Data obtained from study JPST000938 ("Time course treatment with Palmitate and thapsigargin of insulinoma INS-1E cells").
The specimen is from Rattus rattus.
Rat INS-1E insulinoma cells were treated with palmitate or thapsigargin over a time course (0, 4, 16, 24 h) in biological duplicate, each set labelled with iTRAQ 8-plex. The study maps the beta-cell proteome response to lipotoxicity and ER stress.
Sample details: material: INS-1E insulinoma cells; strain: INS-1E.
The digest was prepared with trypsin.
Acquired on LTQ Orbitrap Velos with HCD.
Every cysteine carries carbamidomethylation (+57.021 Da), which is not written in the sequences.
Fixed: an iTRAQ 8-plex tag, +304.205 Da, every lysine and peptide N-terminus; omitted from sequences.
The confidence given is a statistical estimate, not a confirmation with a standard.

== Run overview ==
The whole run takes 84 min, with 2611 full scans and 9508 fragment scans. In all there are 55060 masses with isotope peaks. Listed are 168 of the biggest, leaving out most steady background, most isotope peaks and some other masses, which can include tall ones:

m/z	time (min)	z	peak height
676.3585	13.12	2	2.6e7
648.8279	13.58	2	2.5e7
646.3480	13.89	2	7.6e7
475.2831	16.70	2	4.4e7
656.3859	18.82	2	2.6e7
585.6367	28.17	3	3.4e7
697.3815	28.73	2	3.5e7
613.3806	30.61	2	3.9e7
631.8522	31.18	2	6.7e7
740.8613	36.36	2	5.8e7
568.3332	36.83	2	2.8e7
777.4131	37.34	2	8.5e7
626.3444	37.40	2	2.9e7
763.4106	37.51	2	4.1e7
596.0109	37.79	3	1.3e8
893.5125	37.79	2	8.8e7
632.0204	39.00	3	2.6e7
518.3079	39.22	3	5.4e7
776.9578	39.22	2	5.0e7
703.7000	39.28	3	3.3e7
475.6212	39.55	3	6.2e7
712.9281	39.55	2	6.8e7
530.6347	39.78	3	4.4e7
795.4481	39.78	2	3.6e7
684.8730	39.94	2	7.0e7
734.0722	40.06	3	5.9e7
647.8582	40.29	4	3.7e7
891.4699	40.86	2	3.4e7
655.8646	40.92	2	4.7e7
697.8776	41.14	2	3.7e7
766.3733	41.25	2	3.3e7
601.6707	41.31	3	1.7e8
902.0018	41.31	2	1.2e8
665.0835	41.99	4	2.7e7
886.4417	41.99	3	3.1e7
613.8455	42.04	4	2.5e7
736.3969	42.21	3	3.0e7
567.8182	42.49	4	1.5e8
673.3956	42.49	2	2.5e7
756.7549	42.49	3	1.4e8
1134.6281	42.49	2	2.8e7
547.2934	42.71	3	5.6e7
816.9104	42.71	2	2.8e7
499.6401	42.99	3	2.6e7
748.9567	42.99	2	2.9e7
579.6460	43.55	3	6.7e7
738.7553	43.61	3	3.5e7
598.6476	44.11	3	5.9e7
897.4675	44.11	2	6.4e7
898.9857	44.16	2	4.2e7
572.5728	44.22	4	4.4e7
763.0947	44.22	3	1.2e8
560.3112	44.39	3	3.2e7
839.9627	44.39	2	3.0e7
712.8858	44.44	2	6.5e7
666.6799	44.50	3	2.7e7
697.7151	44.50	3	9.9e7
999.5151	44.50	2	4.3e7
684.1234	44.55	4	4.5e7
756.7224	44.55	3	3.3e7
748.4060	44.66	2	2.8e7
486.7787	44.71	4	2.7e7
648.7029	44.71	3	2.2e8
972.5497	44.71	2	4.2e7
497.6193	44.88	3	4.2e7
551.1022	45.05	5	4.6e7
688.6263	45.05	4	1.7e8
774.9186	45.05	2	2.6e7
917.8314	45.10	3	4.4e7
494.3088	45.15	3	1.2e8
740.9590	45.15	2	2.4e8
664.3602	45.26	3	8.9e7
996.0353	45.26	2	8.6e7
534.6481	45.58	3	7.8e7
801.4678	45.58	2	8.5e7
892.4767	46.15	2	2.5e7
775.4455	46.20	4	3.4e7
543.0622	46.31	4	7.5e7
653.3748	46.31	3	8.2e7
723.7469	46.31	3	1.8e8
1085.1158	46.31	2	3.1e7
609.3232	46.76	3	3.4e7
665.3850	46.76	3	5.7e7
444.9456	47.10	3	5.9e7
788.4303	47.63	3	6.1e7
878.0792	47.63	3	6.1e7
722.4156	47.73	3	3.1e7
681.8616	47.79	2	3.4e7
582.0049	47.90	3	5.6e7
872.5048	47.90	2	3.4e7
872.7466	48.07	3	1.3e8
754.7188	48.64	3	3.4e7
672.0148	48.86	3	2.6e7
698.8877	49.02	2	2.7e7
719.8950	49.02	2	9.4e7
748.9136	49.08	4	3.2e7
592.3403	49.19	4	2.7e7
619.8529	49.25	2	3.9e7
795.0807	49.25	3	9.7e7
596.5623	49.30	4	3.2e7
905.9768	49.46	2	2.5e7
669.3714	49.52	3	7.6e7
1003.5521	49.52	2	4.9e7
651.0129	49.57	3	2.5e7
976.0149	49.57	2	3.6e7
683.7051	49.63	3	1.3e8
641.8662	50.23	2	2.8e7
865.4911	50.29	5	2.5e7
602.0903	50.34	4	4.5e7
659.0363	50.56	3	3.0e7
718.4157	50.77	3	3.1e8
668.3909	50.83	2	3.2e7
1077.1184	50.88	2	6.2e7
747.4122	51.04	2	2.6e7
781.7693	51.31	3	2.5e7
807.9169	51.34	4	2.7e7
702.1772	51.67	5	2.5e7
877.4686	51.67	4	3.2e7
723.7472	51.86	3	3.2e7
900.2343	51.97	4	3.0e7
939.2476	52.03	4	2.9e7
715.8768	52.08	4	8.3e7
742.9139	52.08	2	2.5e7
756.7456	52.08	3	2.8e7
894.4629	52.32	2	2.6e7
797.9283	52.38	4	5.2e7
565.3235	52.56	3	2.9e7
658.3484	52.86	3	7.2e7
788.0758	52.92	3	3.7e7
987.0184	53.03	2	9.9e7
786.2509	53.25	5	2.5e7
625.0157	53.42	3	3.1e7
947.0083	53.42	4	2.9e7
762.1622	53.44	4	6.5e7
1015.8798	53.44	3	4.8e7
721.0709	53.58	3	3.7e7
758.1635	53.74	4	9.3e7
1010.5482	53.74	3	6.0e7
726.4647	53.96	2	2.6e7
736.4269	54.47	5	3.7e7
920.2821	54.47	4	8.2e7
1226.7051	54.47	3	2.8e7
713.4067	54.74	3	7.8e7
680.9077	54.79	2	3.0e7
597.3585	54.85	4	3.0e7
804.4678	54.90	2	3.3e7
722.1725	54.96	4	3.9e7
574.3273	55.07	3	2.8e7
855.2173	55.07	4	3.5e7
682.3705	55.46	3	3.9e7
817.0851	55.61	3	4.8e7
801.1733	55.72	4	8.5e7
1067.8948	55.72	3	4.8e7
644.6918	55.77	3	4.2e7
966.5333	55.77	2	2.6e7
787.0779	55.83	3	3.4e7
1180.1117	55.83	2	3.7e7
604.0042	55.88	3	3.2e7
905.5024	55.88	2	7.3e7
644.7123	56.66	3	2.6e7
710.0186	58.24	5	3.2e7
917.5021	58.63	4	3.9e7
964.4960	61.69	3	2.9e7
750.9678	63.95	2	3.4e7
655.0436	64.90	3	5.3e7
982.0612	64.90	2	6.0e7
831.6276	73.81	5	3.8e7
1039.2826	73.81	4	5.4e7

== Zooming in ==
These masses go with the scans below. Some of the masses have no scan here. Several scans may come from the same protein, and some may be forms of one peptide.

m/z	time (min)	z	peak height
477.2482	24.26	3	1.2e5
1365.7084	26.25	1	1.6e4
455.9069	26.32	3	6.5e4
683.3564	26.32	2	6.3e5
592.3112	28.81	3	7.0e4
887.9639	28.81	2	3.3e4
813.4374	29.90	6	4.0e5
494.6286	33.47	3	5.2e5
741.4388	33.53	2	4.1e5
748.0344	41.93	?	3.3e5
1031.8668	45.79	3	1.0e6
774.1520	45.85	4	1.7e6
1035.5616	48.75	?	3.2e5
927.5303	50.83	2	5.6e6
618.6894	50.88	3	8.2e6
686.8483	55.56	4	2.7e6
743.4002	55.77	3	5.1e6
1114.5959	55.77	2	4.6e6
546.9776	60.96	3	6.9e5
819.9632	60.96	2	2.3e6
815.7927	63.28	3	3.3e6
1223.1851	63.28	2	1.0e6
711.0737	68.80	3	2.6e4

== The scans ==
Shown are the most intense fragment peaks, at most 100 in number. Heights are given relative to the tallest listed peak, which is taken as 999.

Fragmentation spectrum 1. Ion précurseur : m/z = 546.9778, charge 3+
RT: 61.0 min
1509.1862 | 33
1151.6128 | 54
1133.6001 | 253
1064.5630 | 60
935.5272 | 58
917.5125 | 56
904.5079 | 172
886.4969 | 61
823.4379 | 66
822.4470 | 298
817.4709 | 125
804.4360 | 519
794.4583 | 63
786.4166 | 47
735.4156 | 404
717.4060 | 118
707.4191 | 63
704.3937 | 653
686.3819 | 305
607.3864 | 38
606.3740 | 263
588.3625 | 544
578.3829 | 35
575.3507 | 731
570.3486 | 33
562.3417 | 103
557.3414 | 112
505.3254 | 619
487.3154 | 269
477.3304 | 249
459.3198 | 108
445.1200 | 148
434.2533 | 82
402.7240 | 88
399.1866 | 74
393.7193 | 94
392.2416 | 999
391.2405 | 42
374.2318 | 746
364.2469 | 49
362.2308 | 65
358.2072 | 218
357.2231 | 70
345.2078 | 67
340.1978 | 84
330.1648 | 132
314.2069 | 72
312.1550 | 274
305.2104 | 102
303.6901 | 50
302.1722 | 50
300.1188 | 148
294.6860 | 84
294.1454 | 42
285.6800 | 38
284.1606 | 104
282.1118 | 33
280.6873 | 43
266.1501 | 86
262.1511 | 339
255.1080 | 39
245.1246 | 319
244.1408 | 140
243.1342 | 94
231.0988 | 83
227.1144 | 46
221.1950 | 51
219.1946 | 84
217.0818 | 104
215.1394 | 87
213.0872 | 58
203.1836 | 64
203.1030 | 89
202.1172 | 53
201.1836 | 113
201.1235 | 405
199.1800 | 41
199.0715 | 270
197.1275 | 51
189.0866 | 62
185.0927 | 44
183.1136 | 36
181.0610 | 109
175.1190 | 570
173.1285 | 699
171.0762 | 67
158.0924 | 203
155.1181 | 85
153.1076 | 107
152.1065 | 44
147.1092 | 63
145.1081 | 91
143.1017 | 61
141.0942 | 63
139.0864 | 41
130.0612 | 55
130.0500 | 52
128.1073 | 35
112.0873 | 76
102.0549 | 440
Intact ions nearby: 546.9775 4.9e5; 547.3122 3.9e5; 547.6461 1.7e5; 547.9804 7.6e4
Suggested sequence: SLTESLESILSR
ID confidence: very strong
Marked peaks: [(175.1190, "y1"), (262.1511, "y2"), (575.3507, "y5"), (704.3937, "y6"), (817.4709, "y7"), (904.5079, "y8"), (392.2416, "b1"), (505.3254, "b2"), (606.3740, "b3"), (735.4156, "b4"), (822.4470, "b5"), (935.5272, "b6"), (1064.5630, "b7"), (1151.6128, "b8"), (158.0924, "y1-NH3"), (244.1408, "y2-H2O"), (245.1246, "y2-NH3"), (357.2231, "y3-H2O"), (358.2072, "y3-NH3"), (557.3414, "y5-H2O"), (686.3819, "y6-H2O"), (886.4969, "y8-H2O"), (487.3154, "b2-H2O"), (588.3625, "b3-H2O"), (717.4060, "b4-H2O"), (804.4360, "b5-H2O"), (917.5125, "b6-H2O"), (1133.6001, "b8-H2O"), (364.2469, "a1"), (477.3304, "a2"), (578.3829, "a3"), (707.4191, "a4"), (794.4583, "a5"), (173.1285, "internal SL-CO"), (183.1136, "internal SL-H2O"), (189.0866, "internal ES-CO"), (197.1275, "internal LT-H2O"), (199.0715, "internal ES-H2O"), (201.1235, "internal SL"), (203.1030, "internal TE-CO"), (213.0872, "internal TE-H2O"), (215.1394, "internal LT"), (217.0818, "internal ES"), (231.0988, "internal TE"), (243.1342, "internal LE"), (312.1550, "internal ESL-H2O"), (314.2069, "internal SIL"), (330.1648, "internal ESL"), (102.0549, "immonium E"), (112.0873, "immonium R-NH3"), (305.2104, "whole tag"), (607.3864, "b3 13C"), (823.4379, "b5 13C")]

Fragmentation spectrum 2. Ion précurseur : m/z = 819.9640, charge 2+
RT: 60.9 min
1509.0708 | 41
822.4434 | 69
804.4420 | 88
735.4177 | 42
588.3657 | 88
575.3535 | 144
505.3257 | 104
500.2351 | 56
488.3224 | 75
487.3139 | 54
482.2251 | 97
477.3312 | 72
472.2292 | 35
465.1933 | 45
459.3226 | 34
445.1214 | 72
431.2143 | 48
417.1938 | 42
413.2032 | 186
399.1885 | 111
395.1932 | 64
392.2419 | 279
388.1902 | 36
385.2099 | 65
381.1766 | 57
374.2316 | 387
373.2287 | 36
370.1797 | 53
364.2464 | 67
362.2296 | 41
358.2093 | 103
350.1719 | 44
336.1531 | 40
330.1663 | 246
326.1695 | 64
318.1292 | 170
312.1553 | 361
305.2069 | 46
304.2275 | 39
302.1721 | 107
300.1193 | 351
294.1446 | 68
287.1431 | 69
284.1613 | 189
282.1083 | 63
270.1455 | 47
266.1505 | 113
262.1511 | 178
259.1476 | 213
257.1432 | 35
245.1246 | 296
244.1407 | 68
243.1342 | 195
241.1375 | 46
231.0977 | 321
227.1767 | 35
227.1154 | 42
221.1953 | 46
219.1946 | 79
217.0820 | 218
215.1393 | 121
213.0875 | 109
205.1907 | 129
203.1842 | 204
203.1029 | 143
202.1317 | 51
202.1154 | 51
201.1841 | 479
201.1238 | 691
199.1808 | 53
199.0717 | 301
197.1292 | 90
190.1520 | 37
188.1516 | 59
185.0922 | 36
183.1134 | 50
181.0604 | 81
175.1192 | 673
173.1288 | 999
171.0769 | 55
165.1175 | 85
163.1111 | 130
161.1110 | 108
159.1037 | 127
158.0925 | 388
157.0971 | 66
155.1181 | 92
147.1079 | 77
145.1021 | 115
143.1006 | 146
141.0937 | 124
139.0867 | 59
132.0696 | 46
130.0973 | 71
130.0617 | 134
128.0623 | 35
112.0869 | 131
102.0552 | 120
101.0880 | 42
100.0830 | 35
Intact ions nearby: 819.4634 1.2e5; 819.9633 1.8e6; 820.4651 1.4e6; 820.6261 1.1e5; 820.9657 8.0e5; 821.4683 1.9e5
The same neutral mass as scan 1, at another charge and at about the same time. Recurring here: scan 1's b1, b2, b4, b5, y1, y2 and y5.
Suggested sequence: SLTESLESILSR
ID confidence: very strong
Marked peaks: [(175.1192, "y1"), (262.1511, "y2"), (488.3224, "y4"), (575.3535, "y5"), (392.2419, "b1"), (505.3257, "b2"), (735.4177, "b4"), (822.4434, "b5"), (158.0925, "y1-NH3"), (244.1407, "y2-H2O"), (245.1246, "y2-NH3"), (358.2093, "y3-NH3"), (487.3139, "b2-H2O"), (588.3657, "b3-H2O"), (804.4420, "b5-H2O"), (364.2464, "a1"), (477.3312, "a2"), (300.1193, "internal TES-H2O"), (312.1553, "internal ESL-H2O"), (318.1292, "internal TES"), (330.1663, "internal ESL"), (417.1938, "internal SLES"), (431.2143, "internal LTES"), (102.0552, "immonium E"), (112.0869, "immonium R-NH3"), (305.2069, "whole tag")]

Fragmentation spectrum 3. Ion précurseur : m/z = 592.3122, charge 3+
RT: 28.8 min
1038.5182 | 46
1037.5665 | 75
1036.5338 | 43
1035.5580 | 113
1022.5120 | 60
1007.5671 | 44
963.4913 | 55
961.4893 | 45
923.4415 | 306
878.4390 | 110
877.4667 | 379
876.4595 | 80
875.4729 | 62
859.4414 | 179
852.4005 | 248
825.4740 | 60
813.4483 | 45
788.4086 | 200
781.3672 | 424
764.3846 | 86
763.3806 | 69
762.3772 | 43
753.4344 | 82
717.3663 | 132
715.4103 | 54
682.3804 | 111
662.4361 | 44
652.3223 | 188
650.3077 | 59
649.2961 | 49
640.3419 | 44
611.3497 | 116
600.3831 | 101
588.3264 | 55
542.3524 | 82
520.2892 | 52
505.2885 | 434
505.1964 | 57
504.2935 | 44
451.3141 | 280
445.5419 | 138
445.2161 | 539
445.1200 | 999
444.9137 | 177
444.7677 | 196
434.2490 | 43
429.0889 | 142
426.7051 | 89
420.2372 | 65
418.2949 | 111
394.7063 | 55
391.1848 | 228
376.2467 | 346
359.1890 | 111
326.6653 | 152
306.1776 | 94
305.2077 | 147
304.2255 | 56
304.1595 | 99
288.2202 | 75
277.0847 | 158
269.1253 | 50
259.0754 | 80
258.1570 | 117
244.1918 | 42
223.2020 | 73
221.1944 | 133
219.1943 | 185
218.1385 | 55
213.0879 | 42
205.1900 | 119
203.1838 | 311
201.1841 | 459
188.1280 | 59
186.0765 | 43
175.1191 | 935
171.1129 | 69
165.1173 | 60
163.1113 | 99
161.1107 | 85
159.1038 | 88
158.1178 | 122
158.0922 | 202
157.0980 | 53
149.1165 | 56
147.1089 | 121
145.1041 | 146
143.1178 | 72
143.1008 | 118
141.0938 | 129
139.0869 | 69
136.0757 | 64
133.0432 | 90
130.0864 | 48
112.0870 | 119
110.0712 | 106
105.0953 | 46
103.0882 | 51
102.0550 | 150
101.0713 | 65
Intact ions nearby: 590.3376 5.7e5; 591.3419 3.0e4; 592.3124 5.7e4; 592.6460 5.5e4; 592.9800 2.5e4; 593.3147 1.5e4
Suggested sequence: AEM(+15.99)EAAVAACK
ID confidence: very strong
Marked peaks: [(451.3141, "y1"), (611.3497, "y2"), (306.1776, "y2^2"), (682.3804, "y3"), (376.2467, "b1"), (505.2885, "b2"), (652.3223, "b3"), (781.3672, "b4"), (852.4005, "b5"), (923.4415, "b6"), (1022.5120, "b7"), (588.3264, "b3-CH4SO"), (717.3663, "b4-CH4SO"), (788.4086, "b5-CH4SO"), (859.4414, "b6-CH4SO"), (102.0550, "immonium E"), (133.0432, "immonium C(cam)"), (305.2077, "whole tag")]

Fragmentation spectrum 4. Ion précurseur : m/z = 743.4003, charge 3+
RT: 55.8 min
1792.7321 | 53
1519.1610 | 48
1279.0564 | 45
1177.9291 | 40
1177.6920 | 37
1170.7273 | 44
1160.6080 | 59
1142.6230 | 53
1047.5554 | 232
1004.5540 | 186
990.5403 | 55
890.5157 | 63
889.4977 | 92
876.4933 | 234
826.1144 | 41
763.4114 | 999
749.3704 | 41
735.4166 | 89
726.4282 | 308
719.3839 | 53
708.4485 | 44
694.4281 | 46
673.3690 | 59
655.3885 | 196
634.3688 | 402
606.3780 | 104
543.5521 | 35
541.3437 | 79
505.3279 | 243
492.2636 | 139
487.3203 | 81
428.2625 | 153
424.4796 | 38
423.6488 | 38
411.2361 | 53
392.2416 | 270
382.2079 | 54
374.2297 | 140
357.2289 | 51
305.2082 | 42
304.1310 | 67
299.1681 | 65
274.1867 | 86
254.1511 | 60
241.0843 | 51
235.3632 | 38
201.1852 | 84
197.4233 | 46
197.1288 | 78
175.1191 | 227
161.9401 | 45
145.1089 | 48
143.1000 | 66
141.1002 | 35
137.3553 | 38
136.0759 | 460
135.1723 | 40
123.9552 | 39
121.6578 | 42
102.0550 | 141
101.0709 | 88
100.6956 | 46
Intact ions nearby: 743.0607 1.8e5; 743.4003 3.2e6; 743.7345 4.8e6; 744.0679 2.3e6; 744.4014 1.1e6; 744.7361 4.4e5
Suggested sequence: SLEELQIGTYANIAM(+15.99)VR
ID confidence: very strong
Marked peaks: [(175.1191, "y1"), (274.1867, "y2"), (492.2636, "y4"), (719.3839, "y6"), (392.2416, "b1"), (505.3279, "b2"), (634.3688, "b3"), (763.4114, "b4"), (876.4933, "b5"), (1004.5540, "b6"), (357.2289, "y3-CH4SO"), (428.2625, "y4-CH4SO"), (541.3437, "y5-CH4SO"), (655.3885, "y6-CH4SO"), (726.4282, "y7-CH4SO"), (889.4977, "y8-CH4SO"), (990.5403, "y9-CH4SO"), (1047.5554, "y10-CH4SO"), (487.3203, "b2-H2O"), (606.3780, "a3"), (735.4166, "a4"), (299.1681, "internal QIG"), (101.0709, "immonium Q"), (102.0550, "immonium E"), (136.0759, "immonium Y"), (305.2082, "whole tag"), (890.5157, "y8-CH4SO 13C")]

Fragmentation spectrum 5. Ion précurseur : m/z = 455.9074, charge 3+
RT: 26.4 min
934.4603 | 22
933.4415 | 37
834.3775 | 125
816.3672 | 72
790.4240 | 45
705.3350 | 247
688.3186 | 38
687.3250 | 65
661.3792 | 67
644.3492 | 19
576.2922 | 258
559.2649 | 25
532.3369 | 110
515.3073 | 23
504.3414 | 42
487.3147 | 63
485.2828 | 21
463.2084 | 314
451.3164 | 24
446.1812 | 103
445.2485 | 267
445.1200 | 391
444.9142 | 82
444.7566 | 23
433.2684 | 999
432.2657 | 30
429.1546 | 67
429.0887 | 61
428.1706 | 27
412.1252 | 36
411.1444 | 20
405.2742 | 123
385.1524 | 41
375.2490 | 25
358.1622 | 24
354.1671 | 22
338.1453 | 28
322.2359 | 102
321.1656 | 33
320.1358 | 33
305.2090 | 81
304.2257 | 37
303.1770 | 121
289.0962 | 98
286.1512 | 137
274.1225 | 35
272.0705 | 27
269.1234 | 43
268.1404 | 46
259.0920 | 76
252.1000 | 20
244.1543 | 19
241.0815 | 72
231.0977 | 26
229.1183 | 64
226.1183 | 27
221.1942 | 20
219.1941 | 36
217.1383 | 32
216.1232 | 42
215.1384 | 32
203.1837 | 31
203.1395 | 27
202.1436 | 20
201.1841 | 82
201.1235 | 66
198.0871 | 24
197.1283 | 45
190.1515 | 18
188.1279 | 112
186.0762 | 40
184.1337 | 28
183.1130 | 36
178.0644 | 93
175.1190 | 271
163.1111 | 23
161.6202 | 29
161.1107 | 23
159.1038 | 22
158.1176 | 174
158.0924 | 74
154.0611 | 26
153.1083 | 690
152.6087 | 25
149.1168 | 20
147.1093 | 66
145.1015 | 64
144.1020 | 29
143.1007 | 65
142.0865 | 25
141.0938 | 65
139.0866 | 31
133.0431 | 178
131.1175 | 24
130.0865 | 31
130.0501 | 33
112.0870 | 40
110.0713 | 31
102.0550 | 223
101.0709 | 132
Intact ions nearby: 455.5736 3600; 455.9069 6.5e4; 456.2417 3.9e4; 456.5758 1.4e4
Suggested sequence: QVEELCQR
ID confidence: very strong
Marked peaks: [(175.1190, "y1"), (303.1770, "y2"), (463.2084, "y3"), (576.2922, "y4"), (705.3350, "y5"), (834.3775, "y6"), (933.4415, "y7"), (433.2684, "b1"), (532.3369, "b2"), (661.3792, "b3"), (790.4240, "b4"), (158.0924, "y1-NH3"), (286.1512, "y2-NH3"), (446.1812, "y3-NH3"), (559.2649, "y4-NH3"), (687.3250, "y5-H2O"), (816.3672, "y6-H2O"), (515.3073, "b2-NH3"), (644.3492, "b3-NH3"), (405.2742, "a1"), (504.3414, "a2"), (201.1235, "internal VE-CO"), (229.1183, "internal VE"), (231.0977, "internal EE-CO"), (241.0815, "internal EE-H2O"), (259.0920, "internal EE"), (274.1225, "internal LC"), (289.0962, "internal CQ"), (358.1622, "internal VEE"), (101.0709, "immonium Q"), (102.0550, "immonium E"), (112.0870, "immonium R-NH3"), (133.0431, "immonium C(cam)"), (305.2090, "whole tag"), (688.3186, "y5-H2O 13C"), (934.4603, "y7 13C")]

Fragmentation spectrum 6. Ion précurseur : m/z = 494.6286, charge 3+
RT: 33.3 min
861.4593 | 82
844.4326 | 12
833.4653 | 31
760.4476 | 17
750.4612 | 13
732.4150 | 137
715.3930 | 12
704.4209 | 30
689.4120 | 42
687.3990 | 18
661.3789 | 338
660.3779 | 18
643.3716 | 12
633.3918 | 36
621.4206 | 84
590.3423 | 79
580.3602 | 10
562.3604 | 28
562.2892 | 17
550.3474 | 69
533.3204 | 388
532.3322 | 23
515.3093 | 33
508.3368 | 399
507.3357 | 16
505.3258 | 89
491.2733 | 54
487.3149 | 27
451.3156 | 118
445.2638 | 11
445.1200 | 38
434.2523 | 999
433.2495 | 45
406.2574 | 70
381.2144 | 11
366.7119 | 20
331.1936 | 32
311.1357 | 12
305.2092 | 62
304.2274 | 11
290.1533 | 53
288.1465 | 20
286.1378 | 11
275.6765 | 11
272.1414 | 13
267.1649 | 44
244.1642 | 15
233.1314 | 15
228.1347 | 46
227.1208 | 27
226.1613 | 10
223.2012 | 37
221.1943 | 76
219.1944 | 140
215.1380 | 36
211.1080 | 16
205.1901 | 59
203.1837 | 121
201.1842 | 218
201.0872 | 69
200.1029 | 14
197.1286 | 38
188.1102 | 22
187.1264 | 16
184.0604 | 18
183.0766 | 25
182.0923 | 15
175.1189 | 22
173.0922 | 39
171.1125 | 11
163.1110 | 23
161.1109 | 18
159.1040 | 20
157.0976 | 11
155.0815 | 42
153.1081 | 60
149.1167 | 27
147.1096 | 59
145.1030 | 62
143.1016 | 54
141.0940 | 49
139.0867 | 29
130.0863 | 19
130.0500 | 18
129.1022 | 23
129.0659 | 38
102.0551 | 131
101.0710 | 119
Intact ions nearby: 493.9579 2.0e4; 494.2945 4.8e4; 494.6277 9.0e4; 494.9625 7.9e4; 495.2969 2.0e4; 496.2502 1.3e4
Suggested sequence: EVQAEIGK
ID confidence: very strong
Marked peaks: [(451.3156, "y1"), (226.1613, "y1^2"), (508.3368, "y2"), (621.4206, "y3"), (750.4612, "y4"), (434.2523, "b1"), (533.3204, "b2"), (661.3789, "b3"), (732.4150, "b4"), (861.4593, "b5"), (515.3093, "b2-H2O"), (643.3716, "b3-H2O"), (715.3930, "b4-NH3"), (844.4326, "b5-NH3"), (406.2574, "a1"), (505.3258, "a2"), (704.4209, "a4"), (833.4653, "a5"), (171.1125, "internal IG"), (173.0922, "internal AE-CO"), (183.0766, "internal AE-H2O"), (200.1029, "internal QA"), (201.0872, "internal AE"), (228.1347, "internal VQ"), (101.0710, "immonium Q"), (102.0551, "immonium E"), (305.2092, "whole tag")]

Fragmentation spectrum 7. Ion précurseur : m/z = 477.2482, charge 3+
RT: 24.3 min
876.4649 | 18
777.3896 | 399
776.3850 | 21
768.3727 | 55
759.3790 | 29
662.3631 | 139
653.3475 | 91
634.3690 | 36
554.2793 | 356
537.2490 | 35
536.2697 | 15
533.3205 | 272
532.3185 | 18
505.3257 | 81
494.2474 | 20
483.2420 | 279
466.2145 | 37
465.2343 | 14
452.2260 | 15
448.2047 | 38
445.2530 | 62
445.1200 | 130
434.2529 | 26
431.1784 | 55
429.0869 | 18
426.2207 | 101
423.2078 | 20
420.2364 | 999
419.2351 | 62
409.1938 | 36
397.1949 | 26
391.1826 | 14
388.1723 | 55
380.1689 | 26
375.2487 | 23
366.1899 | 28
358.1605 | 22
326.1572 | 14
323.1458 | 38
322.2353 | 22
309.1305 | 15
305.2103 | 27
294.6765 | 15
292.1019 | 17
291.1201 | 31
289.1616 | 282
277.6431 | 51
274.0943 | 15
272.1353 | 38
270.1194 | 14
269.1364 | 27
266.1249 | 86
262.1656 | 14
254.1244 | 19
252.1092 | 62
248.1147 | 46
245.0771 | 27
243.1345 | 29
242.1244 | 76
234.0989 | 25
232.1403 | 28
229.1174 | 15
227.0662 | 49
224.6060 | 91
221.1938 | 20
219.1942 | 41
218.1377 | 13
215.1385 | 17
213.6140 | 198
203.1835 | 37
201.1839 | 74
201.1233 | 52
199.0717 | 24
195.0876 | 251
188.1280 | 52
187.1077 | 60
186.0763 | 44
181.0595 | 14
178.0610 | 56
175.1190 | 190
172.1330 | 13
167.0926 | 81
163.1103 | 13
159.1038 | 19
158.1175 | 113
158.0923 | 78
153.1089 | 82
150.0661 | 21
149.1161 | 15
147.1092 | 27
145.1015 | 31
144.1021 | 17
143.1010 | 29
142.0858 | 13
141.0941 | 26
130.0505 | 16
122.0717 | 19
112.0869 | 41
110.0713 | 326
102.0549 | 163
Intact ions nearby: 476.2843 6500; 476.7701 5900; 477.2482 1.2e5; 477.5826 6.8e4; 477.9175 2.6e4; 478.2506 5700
Suggested sequence: DLEDVAGHGGR
ID confidence: very strong
Marked peaks: [(175.1190, "y1"), (232.1403, "y2"), (289.1616, "y3"), (426.2207, "y4"), (213.6140, "y4^2"), (483.2420, "y5"), (242.1244, "y5^2"), (554.2793, "y6"), (277.6431, "y6^2"), (653.3475, "y7"), (768.3727, "y8"), (420.2364, "b1"), (533.3205, "b2"), (662.3631, "b3"), (777.3896, "b4"), (876.4649, "b5"), (158.0923, "y1-NH3"), (272.1353, "y3-NH3"), (409.1938, "y4-NH3"), (466.2145, "y5-NH3"), (537.2490, "y6-NH3"), (759.3790, "b4-H2O"), (505.3257, "a2"), (634.3690, "a3"), (167.0926, "internal GH-CO"), (195.0876, "internal GH"), (215.1385, "internal LE-CO"), (227.0662, "internal ED-H2O"), (243.1345, "internal LE"), (245.0771, "internal ED"), (252.1092, "internal GHG"), (266.1249, "internal AGH"), (309.1305, "internal GHGG"), (323.1458, "internal AGHG"), (358.1605, "internal LED"), (102.0549, "immonium E"), (110.0713, "immonium H"), (112.0869, "immonium R-NH3"), (305.2103, "whole tag")]

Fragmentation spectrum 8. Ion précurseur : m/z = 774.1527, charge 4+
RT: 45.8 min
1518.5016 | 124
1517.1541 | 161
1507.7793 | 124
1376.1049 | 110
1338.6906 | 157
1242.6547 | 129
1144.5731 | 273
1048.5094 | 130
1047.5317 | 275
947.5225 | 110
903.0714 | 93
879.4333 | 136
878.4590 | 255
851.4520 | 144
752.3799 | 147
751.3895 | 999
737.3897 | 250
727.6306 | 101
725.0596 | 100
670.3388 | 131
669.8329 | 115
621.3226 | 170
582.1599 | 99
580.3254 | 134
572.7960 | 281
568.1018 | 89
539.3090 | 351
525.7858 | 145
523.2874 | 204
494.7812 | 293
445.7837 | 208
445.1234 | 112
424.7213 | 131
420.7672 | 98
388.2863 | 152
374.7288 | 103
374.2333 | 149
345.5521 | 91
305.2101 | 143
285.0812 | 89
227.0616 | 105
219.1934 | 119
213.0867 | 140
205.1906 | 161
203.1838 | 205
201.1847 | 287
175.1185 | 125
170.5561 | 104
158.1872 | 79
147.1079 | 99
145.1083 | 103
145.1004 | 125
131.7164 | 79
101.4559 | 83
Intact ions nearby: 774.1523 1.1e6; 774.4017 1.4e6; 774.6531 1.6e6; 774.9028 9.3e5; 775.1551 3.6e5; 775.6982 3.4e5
Suggested sequence: SFPDPVTDCKPPPPAQEFQTAR
ID confidence: strong
Marked peaks: [(175.1185, "y1"), (879.4333, "y7"), (1047.5317, "y9"), (1144.5731, "y10"), (572.7960, "y10^2"), (621.3226, "y11^2"), (1338.6906, "y12"), (669.8329, "y12^2"), (539.3090, "b2"), (751.3895, "b4"), (947.5225, "b6"), (878.4590, "b10^2"), (305.2101, "whole tag"), (670.3388, "y12^2 13C"), (752.3799, "b4 13C")]

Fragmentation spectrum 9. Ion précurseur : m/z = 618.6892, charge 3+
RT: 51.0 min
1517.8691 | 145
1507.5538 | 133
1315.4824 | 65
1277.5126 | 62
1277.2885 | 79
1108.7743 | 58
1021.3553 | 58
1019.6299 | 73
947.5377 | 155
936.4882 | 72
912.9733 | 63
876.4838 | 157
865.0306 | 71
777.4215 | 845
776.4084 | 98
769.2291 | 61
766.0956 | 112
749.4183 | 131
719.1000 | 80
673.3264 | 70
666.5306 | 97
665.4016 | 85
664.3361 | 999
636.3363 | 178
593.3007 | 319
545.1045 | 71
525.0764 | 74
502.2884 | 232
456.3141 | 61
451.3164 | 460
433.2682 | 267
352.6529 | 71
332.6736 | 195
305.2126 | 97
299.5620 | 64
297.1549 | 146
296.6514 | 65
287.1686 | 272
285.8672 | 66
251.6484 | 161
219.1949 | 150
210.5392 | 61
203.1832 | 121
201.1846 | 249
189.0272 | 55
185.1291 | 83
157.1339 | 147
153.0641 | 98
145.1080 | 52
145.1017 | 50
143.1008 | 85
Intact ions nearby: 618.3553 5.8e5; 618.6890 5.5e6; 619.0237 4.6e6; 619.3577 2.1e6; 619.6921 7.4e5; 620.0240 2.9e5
Suggested sequence: QCALVALEDVK
ID confidence: very strong
Marked peaks: [(451.3164, "y1"), (665.4016, "y3"), (433.2682, "b1"), (593.3007, "b2"), (664.3361, "b3"), (777.4215, "b4"), (876.4838, "b5"), (947.5377, "b6"), (636.3363, "a3"), (749.4183, "a4"), (157.1339, "internal AL-CO"), (185.1291, "internal AL"), (305.2126, "whole tag")]

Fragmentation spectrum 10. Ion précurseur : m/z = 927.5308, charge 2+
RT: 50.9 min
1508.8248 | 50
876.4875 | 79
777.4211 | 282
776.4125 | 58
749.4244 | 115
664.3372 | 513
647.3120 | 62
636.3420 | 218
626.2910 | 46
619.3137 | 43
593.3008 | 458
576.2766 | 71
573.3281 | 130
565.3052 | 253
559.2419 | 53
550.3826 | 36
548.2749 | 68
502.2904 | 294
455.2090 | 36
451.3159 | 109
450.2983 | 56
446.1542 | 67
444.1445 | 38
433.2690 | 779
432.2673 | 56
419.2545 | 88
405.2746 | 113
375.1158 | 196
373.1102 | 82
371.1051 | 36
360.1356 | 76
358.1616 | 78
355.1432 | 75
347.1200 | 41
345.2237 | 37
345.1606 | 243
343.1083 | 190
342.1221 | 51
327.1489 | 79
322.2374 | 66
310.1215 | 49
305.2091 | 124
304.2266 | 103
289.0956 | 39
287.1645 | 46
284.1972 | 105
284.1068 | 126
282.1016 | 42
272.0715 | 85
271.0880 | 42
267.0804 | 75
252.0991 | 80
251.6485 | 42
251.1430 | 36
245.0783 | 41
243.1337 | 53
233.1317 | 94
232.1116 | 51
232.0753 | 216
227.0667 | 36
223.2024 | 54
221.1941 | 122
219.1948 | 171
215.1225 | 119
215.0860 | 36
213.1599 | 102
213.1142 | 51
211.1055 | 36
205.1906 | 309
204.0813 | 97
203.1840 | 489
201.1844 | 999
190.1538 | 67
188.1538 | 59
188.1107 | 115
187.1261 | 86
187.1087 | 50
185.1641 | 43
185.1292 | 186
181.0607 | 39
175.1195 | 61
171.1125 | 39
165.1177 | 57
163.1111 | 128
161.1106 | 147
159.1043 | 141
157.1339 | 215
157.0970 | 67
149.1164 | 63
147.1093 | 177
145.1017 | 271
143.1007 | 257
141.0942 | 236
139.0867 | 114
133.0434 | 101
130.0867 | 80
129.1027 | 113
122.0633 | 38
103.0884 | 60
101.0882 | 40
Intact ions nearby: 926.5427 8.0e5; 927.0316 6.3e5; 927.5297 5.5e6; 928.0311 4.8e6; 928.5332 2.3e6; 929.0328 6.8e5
The same neutral mass as scan 9, at another charge and at about the same time. Shared peaks include scan 9's b1, b2, b3, b4, b5 and y1.
Suggested sequence: QCALVALEDVK
ID confidence: very strong
Marked peaks: [(451.3159, "y1"), (550.3826, "y2"), (433.2690, "b1"), (593.3008, "b2"), (664.3372, "b3"), (777.4211, "b4"), (876.4875, "b5"), (576.2766, "b2-NH3"), (647.3120, "b3-NH3"), (405.2746, "a1"), (565.3052, "a2"), (636.3420, "a3"), (749.4244, "a4"), (284.1972, "internal ALV"), (345.1606, "internal CAL"), (358.1616, "internal LED"), (133.0434, "immonium C(cam)"), (305.2091, "whole tag")]

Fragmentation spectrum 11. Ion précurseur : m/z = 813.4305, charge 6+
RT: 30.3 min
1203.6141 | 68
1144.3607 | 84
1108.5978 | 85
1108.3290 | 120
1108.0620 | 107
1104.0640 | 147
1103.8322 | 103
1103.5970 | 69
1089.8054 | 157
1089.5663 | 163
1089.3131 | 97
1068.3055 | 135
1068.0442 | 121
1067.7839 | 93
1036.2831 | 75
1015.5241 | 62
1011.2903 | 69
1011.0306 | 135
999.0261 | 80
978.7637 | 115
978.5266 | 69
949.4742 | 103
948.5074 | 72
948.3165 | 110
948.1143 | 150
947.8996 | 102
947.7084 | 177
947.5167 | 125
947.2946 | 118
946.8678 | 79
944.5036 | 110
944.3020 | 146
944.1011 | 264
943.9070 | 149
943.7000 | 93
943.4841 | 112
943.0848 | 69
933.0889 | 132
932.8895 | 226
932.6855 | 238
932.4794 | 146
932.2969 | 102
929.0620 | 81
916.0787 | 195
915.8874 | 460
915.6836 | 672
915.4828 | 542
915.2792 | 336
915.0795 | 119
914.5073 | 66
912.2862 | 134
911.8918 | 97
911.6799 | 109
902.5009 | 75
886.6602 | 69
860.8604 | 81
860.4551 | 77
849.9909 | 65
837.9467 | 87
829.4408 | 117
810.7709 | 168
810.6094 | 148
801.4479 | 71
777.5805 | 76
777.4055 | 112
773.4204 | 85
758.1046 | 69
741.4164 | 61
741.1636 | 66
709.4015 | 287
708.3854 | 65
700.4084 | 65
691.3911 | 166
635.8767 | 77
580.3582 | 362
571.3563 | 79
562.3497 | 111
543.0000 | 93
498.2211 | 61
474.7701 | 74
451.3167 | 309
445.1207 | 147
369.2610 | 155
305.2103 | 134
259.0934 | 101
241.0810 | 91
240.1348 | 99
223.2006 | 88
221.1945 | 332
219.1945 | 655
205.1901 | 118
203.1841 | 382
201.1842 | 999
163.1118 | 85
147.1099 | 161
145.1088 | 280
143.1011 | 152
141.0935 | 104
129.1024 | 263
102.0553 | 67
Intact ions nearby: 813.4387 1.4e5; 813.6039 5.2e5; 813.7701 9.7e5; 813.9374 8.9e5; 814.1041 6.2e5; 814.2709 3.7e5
Suggested sequence: no peptide assigned

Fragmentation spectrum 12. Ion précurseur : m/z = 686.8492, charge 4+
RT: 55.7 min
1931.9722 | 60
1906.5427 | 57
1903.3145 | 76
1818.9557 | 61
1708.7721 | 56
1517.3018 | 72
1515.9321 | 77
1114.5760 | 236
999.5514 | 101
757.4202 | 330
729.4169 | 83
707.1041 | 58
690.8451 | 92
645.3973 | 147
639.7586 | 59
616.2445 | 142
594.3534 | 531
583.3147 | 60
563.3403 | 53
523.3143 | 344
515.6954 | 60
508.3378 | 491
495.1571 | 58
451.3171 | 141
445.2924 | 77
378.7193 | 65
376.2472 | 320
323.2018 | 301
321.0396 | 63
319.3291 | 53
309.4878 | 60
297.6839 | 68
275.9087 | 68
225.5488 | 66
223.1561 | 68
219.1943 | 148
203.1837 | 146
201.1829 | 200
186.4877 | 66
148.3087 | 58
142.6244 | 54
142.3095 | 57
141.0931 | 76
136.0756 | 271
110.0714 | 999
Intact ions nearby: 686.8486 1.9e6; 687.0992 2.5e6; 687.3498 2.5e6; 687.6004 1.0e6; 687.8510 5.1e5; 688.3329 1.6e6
Suggested sequence: AFAYLEDLHSEFDEQHGK
ID confidence: very strong
Marked peaks: [(451.3171, "y1"), (508.3378, "y2"), (645.3973, "y3"), (323.2018, "y3^2"), (690.8451, "y9^2"), (376.2472, "b1"), (523.3143, "b2"), (594.3534, "b3"), (757.4202, "b4"), (999.5514, "b6"), (1114.5760, "b7"), (378.7193, "y4-NH3^2"), (729.4169, "a4"), (110.0714, "immonium H"), (136.0756, "immonium Y")]

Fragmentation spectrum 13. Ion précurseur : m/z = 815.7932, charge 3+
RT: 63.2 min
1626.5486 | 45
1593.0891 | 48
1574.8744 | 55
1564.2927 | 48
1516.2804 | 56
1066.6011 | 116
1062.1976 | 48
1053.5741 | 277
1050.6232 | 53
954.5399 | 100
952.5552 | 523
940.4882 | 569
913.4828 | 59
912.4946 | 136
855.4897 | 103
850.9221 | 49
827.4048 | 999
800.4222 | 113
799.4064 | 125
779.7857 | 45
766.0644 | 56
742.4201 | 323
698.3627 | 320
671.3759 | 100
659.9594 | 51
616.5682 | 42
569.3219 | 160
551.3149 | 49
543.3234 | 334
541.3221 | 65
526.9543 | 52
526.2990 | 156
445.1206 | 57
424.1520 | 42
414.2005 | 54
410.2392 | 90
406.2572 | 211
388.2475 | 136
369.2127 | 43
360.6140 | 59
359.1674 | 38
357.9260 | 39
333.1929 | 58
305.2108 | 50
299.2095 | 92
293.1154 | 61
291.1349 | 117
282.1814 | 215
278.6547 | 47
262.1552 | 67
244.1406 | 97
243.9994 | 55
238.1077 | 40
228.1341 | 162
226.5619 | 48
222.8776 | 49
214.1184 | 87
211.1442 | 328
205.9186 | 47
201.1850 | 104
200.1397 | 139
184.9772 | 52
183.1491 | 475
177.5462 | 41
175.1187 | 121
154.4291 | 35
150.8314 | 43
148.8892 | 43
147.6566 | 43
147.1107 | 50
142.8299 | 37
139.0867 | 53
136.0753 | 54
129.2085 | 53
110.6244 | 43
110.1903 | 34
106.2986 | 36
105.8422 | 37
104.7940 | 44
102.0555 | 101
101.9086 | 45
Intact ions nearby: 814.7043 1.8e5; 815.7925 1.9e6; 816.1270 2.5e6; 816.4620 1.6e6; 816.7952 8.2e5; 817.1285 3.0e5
Suggested sequence: TYEELLVNLNPIAQPLASR
ID confidence: very strong
Marked peaks: [(175.1187, "y1"), (333.1929, "y3"), (543.3234, "y5"), (671.3759, "y6"), (742.4201, "y7"), (855.4897, "y8"), (952.5552, "y9"), (1066.6011, "y10"), (406.2572, "b1"), (569.3219, "b2"), (698.3627, "b3"), (827.4048, "b4"), (940.4882, "b5"), (1053.5741, "b6"), (244.1406, "y2-H2O"), (526.2990, "y5-NH3"), (551.3149, "b2-H2O"), (541.3221, "a2"), (799.4064, "a4"), (912.4946, "a5"), (183.1491, "internal PI-CO"), (200.1397, "internal NL-CO"), (211.1442, "internal PI"), (214.1184, "internal VN"), (228.1341, "internal NL"), (282.1814, "internal PIA"), (293.1154, "internal YE"), (369.2127, "internal PLAS"), (410.2392, "internal PIAQ"), (102.0555, "immonium E"), (136.0753, "immonium Y"), (305.2108, "whole tag"), (800.4222, "a4 13C"), (913.4828, "a5 13C")]

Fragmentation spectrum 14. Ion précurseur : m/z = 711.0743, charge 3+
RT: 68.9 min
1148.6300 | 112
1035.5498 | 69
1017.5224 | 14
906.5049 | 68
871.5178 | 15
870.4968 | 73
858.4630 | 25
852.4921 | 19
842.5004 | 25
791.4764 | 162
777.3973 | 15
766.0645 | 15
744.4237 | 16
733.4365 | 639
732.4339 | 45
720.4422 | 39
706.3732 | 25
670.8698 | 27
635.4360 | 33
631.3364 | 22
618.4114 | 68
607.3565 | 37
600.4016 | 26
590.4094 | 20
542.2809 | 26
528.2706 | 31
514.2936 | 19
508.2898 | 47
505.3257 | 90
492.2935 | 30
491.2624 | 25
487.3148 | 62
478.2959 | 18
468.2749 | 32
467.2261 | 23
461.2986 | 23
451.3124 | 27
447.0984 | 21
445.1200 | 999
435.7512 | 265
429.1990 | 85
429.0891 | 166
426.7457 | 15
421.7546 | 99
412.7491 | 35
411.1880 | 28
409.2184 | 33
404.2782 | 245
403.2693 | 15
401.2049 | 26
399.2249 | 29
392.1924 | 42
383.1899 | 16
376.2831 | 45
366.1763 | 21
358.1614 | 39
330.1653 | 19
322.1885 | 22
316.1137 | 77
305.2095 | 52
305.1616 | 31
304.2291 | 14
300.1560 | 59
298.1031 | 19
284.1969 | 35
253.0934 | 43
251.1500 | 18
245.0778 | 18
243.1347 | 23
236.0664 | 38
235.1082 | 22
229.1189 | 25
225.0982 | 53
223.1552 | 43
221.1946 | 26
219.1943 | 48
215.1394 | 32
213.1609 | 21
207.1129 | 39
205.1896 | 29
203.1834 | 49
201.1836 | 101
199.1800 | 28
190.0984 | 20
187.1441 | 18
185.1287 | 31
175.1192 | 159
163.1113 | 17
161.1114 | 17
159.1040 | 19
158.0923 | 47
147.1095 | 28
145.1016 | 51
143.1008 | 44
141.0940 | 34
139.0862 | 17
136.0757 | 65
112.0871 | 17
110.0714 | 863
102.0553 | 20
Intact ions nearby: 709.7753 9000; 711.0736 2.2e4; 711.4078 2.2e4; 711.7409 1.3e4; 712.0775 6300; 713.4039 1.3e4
Suggested sequence: VTLDHIIEDALVVSFR
ID confidence: very strong
Marked peaks: [(175.1192, "y1"), (322.1885, "y2"), (409.2184, "y3"), (508.2898, "y4"), (607.3565, "y5"), (720.4422, "y6"), (791.4764, "y7"), (906.5049, "y8"), (1035.5498, "y9"), (1148.6300, "y10"), (404.2782, "b1"), (505.3257, "b2"), (618.4114, "b3"), (733.4365, "b4"), (870.4968, "b5"), (435.7512, "b5^2"), (492.2935, "b6^2"), (670.8698, "b9^2"), (158.0923, "y1-NH3"), (305.1616, "y2-NH3"), (392.1924, "y3-NH3"), (491.2624, "y4-NH3"), (1017.5224, "y9-H2O"), (487.3148, "b2-H2O"), (600.4016, "b3-H2O"), (852.4921, "b5-H2O"), (426.7457, "b5-H2O^2"), (376.2831, "a1"), (590.4094, "a3"), (842.5004, "a5"), (185.1287, "internal AL"), (187.1441, "internal TL-CO"), (207.1129, "internal SF-CO"), (213.1609, "internal LV"), (215.1394, "internal TL"), (223.1552, "internal HI-CO"), (225.0982, "internal DH-CO"), (229.1189, "internal LD"), (235.1082, "internal SF"), (243.1347, "internal IE"), (245.0778, "internal ED"), (251.1500, "internal HI"), (253.0934, "internal DH"), (284.1969, "internal ALV"), (298.1031, "internal EDA-H2O"), (300.1560, "internal DAL"), (316.1137, "internal EDA"), (330.1653, "internal TLD"), (358.1614, "internal IED"), (366.1763, "internal LDH"), (399.2249, "internal DALV"), (429.1990, "internal IEDA"), (467.2261, "internal TLDH"), (102.0553, "immonium E"), (110.0714, "immonium H"), (112.0871, "immonium R-NH3"), (305.2095, "whole tag")]

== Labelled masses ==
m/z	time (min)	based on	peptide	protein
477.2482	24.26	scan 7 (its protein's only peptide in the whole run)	DLEDVAGHGGR	Cd99 (rests on one peptide)
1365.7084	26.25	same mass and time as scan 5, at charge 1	QVEELCQR	Rnf40
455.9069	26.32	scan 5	QVEELCQR	Rnf40
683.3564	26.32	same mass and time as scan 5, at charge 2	QVEELCQR	Rnf40
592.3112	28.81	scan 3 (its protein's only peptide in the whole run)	AEM(+15.99)EAAVAACK	Aldh6a1 (rests on one peptide)
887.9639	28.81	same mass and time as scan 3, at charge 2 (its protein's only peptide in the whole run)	AEM(+15.99)EAAVAACK	Aldh6a1 (rests on one peptide)
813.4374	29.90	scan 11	unassigned	-
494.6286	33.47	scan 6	EVQAEIGK	Rnf40
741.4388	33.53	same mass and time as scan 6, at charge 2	EVQAEIGK	Rnf40
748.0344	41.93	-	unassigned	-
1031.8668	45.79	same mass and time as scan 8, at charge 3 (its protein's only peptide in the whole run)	SFPDPVTDCKPPPPAQEFQTAR	Ralgapb (rests on one peptide)
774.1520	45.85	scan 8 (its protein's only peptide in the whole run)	SFPDPVTDCKPPPPAQEFQTAR	Ralgapb (rests on one peptide)
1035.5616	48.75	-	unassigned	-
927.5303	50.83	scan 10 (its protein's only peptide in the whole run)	QCALVALEDVK	Pfkfb2 (rests on one peptide)
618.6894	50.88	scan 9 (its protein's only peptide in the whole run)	QCALVALEDVK	Pfkfb2 (rests on one peptide)
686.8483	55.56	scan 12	AFAYLEDLHSEFDEQHGK	Sec22b
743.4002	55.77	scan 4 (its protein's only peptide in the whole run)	SLEELQIGTYANIAM(+15.99)VR	Prkag1 (rests on one peptide)
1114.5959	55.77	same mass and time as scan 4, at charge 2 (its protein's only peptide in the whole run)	SLEELQIGTYANIAM(+15.99)VR	Prkag1 (rests on one peptide)
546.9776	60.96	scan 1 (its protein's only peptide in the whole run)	SLTESLESILSR	Tbc1d1 (rests on one peptide)
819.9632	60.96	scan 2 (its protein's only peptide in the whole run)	SLTESLESILSR	Tbc1d1 (rests on one peptide)
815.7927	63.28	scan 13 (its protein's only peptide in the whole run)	TYEELLVNLNPIAQPLASR	Nhp2 (rests on one peptide)
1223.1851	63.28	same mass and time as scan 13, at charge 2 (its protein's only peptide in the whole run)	TYEELLVNLNPIAQPLASR	Nhp2 (rests on one peptide)
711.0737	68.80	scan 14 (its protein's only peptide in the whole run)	VTLDHIIEDALVVSFR	Pwwp2a (rests on one peptide)

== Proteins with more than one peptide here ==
- Scans 5 and 6: 2 peptides of E3 ubiquitin-protein ligase BRE1B (Rnf40, Q8CJB9, Rattus norvegicus). These scans cover residues 206-213 and 511-518 of its 1002 residues.